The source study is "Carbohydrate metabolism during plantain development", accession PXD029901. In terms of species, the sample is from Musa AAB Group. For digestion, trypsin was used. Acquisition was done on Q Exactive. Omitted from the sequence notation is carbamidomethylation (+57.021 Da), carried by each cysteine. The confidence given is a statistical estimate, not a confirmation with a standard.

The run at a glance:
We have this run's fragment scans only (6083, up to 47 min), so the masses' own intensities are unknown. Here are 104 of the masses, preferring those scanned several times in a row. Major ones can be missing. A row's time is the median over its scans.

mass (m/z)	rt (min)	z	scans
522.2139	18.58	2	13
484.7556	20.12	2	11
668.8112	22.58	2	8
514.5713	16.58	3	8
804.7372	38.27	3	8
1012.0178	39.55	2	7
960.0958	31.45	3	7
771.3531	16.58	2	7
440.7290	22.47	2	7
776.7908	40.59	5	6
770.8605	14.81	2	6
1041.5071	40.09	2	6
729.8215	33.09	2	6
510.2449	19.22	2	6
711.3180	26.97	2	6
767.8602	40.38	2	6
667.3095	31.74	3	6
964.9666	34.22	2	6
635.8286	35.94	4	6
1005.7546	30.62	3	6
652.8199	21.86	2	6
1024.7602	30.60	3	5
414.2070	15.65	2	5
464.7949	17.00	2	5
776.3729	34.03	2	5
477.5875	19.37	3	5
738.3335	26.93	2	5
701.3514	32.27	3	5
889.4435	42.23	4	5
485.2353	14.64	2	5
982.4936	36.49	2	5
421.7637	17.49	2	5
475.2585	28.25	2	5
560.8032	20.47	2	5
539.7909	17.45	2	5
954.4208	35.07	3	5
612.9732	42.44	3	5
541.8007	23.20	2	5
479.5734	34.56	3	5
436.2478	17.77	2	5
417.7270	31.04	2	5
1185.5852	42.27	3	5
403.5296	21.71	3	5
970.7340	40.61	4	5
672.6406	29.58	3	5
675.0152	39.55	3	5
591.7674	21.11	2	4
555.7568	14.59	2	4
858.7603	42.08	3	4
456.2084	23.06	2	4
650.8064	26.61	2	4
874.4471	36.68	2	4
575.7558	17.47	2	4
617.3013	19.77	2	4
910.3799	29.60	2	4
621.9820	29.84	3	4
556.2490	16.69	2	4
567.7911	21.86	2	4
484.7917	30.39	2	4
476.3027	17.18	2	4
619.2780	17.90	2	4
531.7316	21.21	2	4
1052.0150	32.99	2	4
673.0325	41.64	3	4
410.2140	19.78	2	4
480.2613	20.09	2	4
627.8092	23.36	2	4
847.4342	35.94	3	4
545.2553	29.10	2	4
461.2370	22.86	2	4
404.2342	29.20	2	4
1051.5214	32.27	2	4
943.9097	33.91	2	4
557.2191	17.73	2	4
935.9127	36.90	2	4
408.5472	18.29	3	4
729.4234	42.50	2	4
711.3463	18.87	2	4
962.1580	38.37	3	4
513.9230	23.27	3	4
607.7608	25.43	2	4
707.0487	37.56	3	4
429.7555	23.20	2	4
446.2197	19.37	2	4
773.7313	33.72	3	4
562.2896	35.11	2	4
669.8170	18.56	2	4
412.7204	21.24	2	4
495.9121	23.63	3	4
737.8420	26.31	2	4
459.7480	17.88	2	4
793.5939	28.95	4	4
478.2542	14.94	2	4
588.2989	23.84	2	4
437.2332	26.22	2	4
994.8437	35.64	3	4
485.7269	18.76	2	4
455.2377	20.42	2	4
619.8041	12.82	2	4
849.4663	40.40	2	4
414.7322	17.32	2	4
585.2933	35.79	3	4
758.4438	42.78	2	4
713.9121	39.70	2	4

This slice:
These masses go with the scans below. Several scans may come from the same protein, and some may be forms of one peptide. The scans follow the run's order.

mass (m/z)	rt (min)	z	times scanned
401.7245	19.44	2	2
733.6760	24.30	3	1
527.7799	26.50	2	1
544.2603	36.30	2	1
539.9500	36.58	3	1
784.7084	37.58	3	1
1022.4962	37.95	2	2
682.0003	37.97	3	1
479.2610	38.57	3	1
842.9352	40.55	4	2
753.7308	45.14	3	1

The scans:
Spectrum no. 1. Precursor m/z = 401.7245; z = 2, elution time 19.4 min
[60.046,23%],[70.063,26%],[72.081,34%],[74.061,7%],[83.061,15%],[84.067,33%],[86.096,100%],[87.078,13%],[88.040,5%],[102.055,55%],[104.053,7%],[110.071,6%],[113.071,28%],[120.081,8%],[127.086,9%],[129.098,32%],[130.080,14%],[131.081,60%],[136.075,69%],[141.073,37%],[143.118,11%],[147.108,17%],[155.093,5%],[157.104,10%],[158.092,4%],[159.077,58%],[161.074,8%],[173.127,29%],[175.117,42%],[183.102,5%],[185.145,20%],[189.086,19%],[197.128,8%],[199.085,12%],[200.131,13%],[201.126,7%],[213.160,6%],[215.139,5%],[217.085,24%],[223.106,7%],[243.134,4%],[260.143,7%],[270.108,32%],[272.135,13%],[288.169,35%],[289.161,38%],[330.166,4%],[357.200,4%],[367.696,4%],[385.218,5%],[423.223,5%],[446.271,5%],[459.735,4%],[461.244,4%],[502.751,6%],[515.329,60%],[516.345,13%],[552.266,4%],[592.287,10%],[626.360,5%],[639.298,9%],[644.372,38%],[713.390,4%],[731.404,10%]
Peptide: ASELINR - highly likely, 85%
Protein: DUF3700 domain-containing protein (A0A804K4A0, Musa acuminata)
Matched peaks:
175.117  y1
289.161  y2
515.329  y4
644.372  y5
731.404  y6
159.077  b2
158.092  y1-NH3
272.135  y2-NH3
385.218  y3-NH3
626.360  y5-H2O
713.390  y6-H2O
357.200  y6-H2O(2+)
270.108  b3-H2O
131.081  a2
330.166  int SEL
60.046  Imm-S
86.096  Imm-L/I
102.055  Imm-E

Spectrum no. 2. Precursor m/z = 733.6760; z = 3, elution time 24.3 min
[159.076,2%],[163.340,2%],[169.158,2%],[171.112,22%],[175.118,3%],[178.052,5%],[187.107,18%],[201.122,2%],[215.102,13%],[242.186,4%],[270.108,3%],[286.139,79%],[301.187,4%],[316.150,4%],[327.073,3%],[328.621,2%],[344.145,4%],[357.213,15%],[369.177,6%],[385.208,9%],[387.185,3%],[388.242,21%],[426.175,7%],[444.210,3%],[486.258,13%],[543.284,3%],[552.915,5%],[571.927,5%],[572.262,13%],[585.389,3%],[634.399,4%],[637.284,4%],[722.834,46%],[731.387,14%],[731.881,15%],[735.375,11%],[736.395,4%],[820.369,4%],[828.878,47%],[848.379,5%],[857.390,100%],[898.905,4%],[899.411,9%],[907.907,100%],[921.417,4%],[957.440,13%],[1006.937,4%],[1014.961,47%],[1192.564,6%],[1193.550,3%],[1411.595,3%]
Peptide: AVDVTGPDGSNVQGGGGGGGGDGRR - highly likely, 90%
Protein: (wild Malaysian banana) hypothetical protein (GSMUA_132670.1, A0A804IU76, Musa acuminata)
Matched peaks:
175.118  y1
388.242  y3
722.834  y17(2+)
828.878  y19(2+)
857.390  y20(2+)
907.907  y21(2+)
957.440  y22(2+)
1014.961  y23(2+)
171.112  b2
286.139  b3
385.208  b4
486.258  b5
543.284  b6
899.411  b10
820.369  y19-NH3(2+)
848.379  y20-H2O(2+)
898.905  y21-H2O(2+)
357.213  a4
159.076  int TG
187.107  int VD-CO
201.122  int VT
215.102  int VD
270.108  int GPD
316.150  int DVT

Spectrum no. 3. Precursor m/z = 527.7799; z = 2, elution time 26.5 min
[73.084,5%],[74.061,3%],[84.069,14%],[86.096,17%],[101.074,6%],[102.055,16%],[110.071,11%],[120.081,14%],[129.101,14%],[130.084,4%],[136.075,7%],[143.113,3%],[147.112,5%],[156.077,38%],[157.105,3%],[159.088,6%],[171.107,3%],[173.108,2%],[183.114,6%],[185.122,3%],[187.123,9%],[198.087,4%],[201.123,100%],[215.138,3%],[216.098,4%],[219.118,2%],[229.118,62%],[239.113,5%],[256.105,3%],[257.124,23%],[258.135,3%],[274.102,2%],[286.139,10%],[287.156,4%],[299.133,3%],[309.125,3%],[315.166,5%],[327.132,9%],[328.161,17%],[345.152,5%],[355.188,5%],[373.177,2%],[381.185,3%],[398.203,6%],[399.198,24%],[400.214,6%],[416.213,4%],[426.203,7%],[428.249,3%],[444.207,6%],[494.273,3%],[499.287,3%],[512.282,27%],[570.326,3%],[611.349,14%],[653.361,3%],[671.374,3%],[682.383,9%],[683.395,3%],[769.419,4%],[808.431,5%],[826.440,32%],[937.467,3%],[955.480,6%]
Peptide: VEGSAVLAATH - almost certain, 99%
Protein: DUF3700 domain-containing protein (A0A804K4A0, Musa acuminata)
Matched peaks:
156.077  y1
257.124  y2
328.161  y3
399.198  y4
512.282  y5
611.349  y6
682.383  y7
769.419  y8
826.440  y9
955.480  y10
229.118  b2
286.139  b3
444.207  b5
239.113  y2-H2O
381.185  y4-H2O
494.273  y5-H2O
808.431  y9-H2O
937.467  y10-H2O
201.123  a2
416.213  a5
198.087  int GSA-H2O
216.098  int GSA
274.102  int EGS
315.166  int GSAV
74.061  Imm-T
86.096  Imm-L/I
102.055  Imm-E
110.071  Imm-H

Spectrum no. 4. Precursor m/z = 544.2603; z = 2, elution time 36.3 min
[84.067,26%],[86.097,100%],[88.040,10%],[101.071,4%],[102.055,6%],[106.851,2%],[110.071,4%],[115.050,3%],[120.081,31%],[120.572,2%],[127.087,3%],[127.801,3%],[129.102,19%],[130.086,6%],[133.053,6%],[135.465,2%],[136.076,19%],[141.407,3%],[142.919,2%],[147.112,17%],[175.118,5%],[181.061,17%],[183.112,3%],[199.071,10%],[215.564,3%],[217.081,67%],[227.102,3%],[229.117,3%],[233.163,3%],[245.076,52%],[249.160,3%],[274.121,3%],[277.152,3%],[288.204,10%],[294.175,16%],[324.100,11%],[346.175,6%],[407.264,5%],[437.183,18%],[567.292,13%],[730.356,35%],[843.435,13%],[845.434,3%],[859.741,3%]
Peptide: DEIYCLFK - almost certain, 99%
Protein: DUF3700 domain-containing protein (A0A804K4A0, Musa acuminata)
Matched peaks:
147.112  y1
407.264  y3
567.292  y4
730.356  y5
843.435  y6
245.076  b2
129.102  y1-H2O
130.086  y1-NH3
277.152  y2-NH3
88.040  a1
217.081  a2
274.121  int CL
324.100  int YC
437.183  int IYC
86.097  Imm-L/I
102.055  Imm-E
120.081  Imm-F
136.076  Imm-Y

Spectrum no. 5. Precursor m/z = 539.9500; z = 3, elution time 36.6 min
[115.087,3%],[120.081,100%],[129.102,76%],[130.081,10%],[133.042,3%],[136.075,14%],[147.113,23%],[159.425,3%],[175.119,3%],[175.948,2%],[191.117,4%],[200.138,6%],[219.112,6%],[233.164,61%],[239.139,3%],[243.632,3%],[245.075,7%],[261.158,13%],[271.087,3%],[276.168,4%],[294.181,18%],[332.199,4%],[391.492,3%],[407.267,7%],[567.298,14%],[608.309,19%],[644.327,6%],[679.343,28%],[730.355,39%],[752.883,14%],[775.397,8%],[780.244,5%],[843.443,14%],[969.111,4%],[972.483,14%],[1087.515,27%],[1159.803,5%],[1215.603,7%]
Compared with scan 4, this peptide measures about 530.32 Da heavier. Recurring here: that scan's y1, y3, y4, y5 and y6. Shifted by that mass: that scan's b2 to 775.397 (b7 here).
Peptide: LFAAKDEIYCLFK - almost certain, 99%
Protein: DUF3700 domain-containing protein (A0A804K4A0, Musa acuminata)
Matched peaks:
147.113  y1
294.181  y2
407.267  y3
567.298  y4
730.355  y5
843.443  y6
972.483  y7
1087.515  y8
1215.603  y9
608.309  y9(2+)
679.343  y11(2+)
752.883  y12(2+)
261.158  b2
332.199  b3
775.397  b7
129.102  y1-H2O
276.168  y2-H2O
233.164  a2
191.117  int FA-CO
200.138  int AK
219.112  int FA
245.075  int DE
120.081  Imm-F
133.042  Imm-C(cam)
136.075  Imm-Y

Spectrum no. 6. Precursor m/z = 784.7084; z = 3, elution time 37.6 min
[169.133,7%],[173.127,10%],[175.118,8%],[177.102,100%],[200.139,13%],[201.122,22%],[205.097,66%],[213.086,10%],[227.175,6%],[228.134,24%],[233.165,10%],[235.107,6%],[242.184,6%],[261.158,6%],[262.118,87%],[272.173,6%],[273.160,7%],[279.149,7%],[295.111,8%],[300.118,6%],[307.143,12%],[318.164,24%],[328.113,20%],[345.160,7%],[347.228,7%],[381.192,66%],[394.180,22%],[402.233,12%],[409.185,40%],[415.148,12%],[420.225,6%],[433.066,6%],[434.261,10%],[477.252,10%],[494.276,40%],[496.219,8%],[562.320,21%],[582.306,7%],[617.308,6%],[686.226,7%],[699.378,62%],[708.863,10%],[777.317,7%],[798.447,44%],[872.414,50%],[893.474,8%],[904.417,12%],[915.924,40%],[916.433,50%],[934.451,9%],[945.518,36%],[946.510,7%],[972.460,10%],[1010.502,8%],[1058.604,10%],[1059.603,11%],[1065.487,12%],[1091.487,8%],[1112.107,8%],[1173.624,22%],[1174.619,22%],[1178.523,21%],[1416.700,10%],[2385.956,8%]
Peptide: GFGFISPDDGGEDLFVHQSSIK - almost certain, 99%
Protein: (wild Malaysian banana) hypothetical protein (GSMUA_132670.1, A0A804IU76, Musa acuminata)
Matched peaks:
347.228  y3
434.261  y4
562.320  y5
699.378  y6
798.447  y7
945.518  y8
1058.604  y9
1173.624  y10
1416.700  y13
708.863  y13(2+)
872.414  y16(2+)
915.924  y17(2+)
972.460  y18(2+)
205.097  b2
262.118  b3
409.185  b4
242.184  y2-H2O
177.102  a2
381.192  a4
173.127  int IS-CO
201.122  int IS
213.086  int PD
233.165  int FI-CO
261.158  int FI
300.118  int SPD
328.113  int PDD
415.148  int SPDD
916.433  y17(2+) M+1
1059.603  y9 M+1
1174.619  y10 M+1

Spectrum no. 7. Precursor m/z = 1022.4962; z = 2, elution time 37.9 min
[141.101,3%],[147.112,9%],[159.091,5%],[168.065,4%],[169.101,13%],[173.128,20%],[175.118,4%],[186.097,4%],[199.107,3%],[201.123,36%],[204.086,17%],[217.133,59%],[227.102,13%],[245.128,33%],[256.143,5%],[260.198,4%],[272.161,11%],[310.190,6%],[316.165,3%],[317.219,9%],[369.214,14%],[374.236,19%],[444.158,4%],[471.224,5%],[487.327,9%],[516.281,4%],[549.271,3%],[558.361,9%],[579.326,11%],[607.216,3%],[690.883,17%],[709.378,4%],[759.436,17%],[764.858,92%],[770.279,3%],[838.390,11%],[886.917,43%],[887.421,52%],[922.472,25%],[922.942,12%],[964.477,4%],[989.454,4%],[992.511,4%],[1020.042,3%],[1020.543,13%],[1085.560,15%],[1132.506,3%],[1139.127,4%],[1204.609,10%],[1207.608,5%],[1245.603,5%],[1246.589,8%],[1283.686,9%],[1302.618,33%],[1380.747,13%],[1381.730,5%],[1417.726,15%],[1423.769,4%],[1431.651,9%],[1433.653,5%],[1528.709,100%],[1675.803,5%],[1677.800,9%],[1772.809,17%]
Peptide: SLAPFPEGCYYSNALGGLK - almost certain, 99%
Protein: DUF3700 domain-containing protein (A0A804K4A0, Musa acuminata)
Matched peaks:
147.112  y1
260.198  y2
317.219  y3
374.236  y4
487.327  y5
558.361  y6
759.436  y8
1085.560  y10
1245.603  y11
1302.618  y12
1431.651  y13
1528.709  y14
764.858  y14(2+)
1675.803  y15
838.390  y15(2+)
1772.809  y16
886.917  y16(2+)
201.123  b2
272.161  b3
369.214  b4
516.281  b5
173.128  a2
199.107  int PE-CO
217.133  int PF-CO
227.102  int PE
245.128  int PF
316.165  int APF
444.158  int PEGC
471.224  int PFPE
607.216  int PEGCY
770.279  int PEGCYY
887.421  y16(2+) M+1

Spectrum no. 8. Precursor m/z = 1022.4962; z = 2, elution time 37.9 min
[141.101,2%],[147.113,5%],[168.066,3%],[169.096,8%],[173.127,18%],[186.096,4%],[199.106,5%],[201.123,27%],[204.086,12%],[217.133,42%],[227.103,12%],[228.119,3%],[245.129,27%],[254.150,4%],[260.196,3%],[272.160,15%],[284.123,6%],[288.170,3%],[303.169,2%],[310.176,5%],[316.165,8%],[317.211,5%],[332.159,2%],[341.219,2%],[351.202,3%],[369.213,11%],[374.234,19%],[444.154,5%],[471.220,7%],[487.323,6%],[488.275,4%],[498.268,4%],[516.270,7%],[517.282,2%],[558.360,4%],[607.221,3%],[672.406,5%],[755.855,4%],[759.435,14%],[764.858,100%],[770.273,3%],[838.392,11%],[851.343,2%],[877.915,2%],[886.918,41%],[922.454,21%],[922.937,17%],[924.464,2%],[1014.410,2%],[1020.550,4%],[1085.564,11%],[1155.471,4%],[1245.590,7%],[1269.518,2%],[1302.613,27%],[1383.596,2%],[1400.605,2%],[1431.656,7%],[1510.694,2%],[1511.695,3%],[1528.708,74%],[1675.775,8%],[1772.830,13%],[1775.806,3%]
The same precursor as scan 7 and at about the same time. Shared peaks include scan 7's y12, y13, y14, y14(2+), y15, y15(2+), y16 and y16(2+).
Peptide: SLAPFPEGCYYSNALGGLK - almost certain, 99%
Protein: DUF3700 domain-containing protein (A0A804K4A0, Musa acuminata)
Matched peaks:
147.113  y1
260.196  y2
487.323  y5
558.360  y6
672.406  y7
759.435  y8
1085.564  y10
1245.590  y11
1302.613  y12
1431.656  y13
1528.708  y14
764.858  y14(2+)
1675.775  y15
838.392  y15(2+)
1772.830  y16
886.918  y16(2+)
201.123  b2
272.160  b3
369.213  b4
1510.694  y14-H2O
755.855  y14-H2O(2+)
877.915  y16-H2O(2+)
254.150  b3-H2O
351.202  b4-H2O
498.268  b5-H2O
173.127  a2
341.219  a4
141.101  int AP-CO
169.096  int AP
199.106  int PE-CO
217.133  int PF-CO
227.103  int PE
245.129  int PF
284.123  int PEG
316.165  int APF
444.154  int PEGC
471.220  int PFPE
607.221  int PEGCY
1511.695  y14-H2O M+1

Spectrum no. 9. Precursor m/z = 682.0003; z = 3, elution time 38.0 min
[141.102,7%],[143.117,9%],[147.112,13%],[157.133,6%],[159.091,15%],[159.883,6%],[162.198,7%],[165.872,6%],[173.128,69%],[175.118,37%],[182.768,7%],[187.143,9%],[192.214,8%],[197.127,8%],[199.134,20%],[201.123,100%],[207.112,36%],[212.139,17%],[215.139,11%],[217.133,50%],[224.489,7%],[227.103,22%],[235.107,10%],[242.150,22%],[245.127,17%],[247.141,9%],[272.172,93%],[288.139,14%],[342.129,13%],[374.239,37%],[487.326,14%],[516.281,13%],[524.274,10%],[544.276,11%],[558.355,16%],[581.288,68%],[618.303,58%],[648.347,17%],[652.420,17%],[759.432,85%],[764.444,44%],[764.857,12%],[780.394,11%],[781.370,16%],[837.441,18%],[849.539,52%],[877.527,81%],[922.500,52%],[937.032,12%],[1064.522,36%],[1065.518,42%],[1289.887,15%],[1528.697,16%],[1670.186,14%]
Same neutral mass as scan 7, in a different charge state and at about the same time. The peaks in common include that scan's b5, y1, y4, y5, y6, y8, y14 and y14(2+).
Peptide: SLAPFPEGCYYSNALGGLK - highly likely, 90%
Protein: DUF3700 domain-containing protein (A0A804K4A0, Musa acuminata)
Matched peaks:
147.112  y1
374.239  y4
487.326  y5
558.355  y6
759.432  y8
922.500  y9
1528.697  y14
764.857  y14(2+)
201.123  b2
516.281  b5
173.128  a2
242.150  int ALG

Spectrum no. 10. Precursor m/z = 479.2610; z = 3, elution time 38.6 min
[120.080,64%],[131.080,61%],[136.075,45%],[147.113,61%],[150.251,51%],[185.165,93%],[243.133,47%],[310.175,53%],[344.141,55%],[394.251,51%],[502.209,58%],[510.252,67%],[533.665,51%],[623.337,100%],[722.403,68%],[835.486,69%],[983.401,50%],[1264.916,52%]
Peptide: SADEVVLVIEAYK - almost certain, 99%
Protein: DUF3700 domain-containing protein (A0A804K4A0, Musa acuminata)
Matched peaks:
147.113  y1
310.175  y2
510.252  y4
623.337  y5
722.403  y6
835.486  y7
502.209  b5
131.080  a2
243.133  int IE
344.141  int DEV
136.075  Imm-Y

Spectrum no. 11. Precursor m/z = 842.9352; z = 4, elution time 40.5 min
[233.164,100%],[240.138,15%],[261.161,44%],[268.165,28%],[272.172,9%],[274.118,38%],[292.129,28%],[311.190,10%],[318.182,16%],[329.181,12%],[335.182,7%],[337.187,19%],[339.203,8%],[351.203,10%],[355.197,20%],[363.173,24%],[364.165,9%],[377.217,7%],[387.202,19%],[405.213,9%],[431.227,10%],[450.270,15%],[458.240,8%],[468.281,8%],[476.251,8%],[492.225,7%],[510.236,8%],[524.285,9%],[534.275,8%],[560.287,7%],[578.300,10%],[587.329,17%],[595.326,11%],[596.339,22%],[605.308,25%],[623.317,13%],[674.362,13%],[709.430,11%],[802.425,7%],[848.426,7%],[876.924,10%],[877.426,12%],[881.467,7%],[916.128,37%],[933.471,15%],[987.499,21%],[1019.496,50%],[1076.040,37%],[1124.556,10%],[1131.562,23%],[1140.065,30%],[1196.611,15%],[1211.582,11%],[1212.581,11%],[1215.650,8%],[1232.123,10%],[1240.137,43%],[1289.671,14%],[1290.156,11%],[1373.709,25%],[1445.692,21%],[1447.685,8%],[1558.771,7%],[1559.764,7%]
Peptide: FLGSFAPAVSIQIGDLGHLAYSHANQSPFAPR - almost certain, 99%
Protein: DUF3700 domain-containing protein (A0A804K4A0, Musa acuminata)
Matched peaks:
272.172  y2
587.329  y5
674.362  y6
802.425  y7
987.499  y9
1124.556  y10
1211.582  y11
1445.692  y13
1558.771  y14
848.426  y15(2+)
876.924  y16(2+)
933.471  y17(2+)
1019.496  y19(2+)
1076.040  y20(2+)
1140.065  y21(2+)
1196.611  y22(2+)
1240.137  y23(2+)
1289.671  y24(2+)
1373.709  y26(2+)
916.128  y26(3+)
261.161  b2
318.182  b3
405.213  b4
623.317  b6
1131.562  y21-NH3(2+)
387.202  b4-H2O
534.275  b5-H2O
605.308  b6-H2O
233.164  a2
377.217  a4
595.326  a6
268.165  int PAV
274.118  int GSF-H2O
292.129  int GSF
329.181  int SIQ
339.203  int APAV
355.197  int PAVS
468.281  int PAVSI
596.339  int PAVSIQ
877.426  y16(2+) M+1
1212.581  y11 M+1
1559.764  y14 M+1

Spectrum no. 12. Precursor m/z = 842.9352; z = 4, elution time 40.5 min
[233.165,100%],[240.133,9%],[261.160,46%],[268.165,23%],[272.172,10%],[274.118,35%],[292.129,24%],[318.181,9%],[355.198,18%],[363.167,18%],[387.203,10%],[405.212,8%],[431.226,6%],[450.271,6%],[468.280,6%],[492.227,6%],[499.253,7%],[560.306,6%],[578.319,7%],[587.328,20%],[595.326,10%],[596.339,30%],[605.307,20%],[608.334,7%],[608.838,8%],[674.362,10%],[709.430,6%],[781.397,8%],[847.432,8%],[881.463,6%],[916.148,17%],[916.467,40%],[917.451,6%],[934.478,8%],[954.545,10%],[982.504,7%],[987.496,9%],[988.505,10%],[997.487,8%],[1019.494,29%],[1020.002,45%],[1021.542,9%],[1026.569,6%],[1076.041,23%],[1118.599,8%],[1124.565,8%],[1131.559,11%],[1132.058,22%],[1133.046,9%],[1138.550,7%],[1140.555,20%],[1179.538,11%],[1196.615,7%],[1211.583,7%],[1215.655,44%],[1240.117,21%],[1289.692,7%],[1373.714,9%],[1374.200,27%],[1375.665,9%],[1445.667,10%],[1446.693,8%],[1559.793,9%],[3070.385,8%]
Same precursor as scan 11 and at about the same time. The peaks in common include scan 11's y11, y13, y19(2+), y20(2+), y22(2+), y23(2+), y26(2+) and y26(3+).
Peptide: FLGSFAPAVSIQIGDLGHLAYSHANQSPFAPR - almost certain, 99%
Protein: DUF3700 domain-containing protein (A0A804K4A0, Musa acuminata)
Matched peaks:
272.172  y2
587.328  y5
674.362  y6
916.467  y8
987.496  y9
1124.565  y10
1211.583  y11
1445.667  y13
1019.494  y19(2+)
1076.041  y20(2+)
1196.615  y22(2+)
1240.117  y23(2+)
1373.714  y26(2+)
916.148  y26(3+)
261.160  b2
318.181  b3
405.212  b4
1131.559  y21-NH3(2+)
387.203  b4-H2O
605.307  b6-H2O
233.165  a2
240.133  int APA
268.165  int PAV
274.118  int GSF-H2O
292.129  int GSF
355.198  int PAVS
363.167  int GSFA
468.280  int PAVSI
596.339  int PAVSIQ
988.505  y9 M+1
1020.002  y19(2+) M+1
1132.058  y21-NH3(2+) M+1

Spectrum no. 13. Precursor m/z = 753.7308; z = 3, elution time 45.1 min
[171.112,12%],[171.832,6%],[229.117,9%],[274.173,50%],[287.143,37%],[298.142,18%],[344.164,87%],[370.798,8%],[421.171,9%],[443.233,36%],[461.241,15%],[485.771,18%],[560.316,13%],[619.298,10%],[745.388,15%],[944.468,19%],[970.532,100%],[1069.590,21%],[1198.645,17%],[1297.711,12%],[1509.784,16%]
Peptide: [Acetyl]-MLGVFSGEVVEVPAELVAAGSR - highly likely, 90%
Protein: DUF3700 domain-containing protein (A0A804K4A0, Musa acuminata)
Matched peaks:
560.316  y6
970.532  y10
485.771  y10(2+)
1198.645  y12
1297.711  y13
287.143  b2
344.164  b3
443.233  b4
171.112  int LG
229.117  int EV
298.142  int PAE
421.171  int FSGE

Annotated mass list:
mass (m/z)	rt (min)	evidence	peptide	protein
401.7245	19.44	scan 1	ASELINR	DUF3700 domain-containing protein (A0A804K4A0)
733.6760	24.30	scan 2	AVDVTGPDGSNVQGGGGGGGGDGRR	(wild Malaysian banana) hypothetical protein (A0A804IU76)
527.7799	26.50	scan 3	VEGSAVLAATH	DUF3700 domain-containing protein (A0A804K4A0)
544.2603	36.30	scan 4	DEIYCLFK	DUF3700 domain-containing protein (A0A804K4A0)
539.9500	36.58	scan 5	LFAAKDEIYCLFK	DUF3700 domain-containing protein (A0A804K4A0)
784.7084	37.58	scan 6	GFGFISPDDGGEDLFVHQSSIK	(wild Malaysian banana) hypothetical protein (A0A804IU76)
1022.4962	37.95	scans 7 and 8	SLAPFPEGCYYSNALGGLK	DUF3700 domain-containing protein (A0A804K4A0)
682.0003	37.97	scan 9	SLAPFPEGCYYSNALGGLK	DUF3700 domain-containing protein (A0A804K4A0)
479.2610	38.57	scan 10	SADEVVLVIEAYK	DUF3700 domain-containing protein (A0A804K4A0)
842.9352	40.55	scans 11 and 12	FLGSFAPAVSIQIGDLGHLAYSHANQSPFAPR	DUF3700 domain-containing protein (A0A804K4A0)
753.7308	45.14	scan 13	[Acetyl]-MLGVFSGEVVEVPAELVAAGSR	DUF3700 domain-containing protein (A0A804K4A0)

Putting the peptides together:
- Scans 1, 3, 4, 5, 7, 8, 9, 10, 11, 12 and 13: 8 peptides of DUF3700 domain-containing protein (A0A804K4A0, Musa acuminata). These scans cover residues 1-22, 30-81, 99-111, 182-200 and 226-236 of its 236 residues.
- Scans 2 and 6: 2 peptides of (wild Malaysian banana) hypothetical protein (GSMUA_132670.1, A0A804IU76, Musa acuminata). These scans cover residues 20-41 and 68-92 of its 201 residues.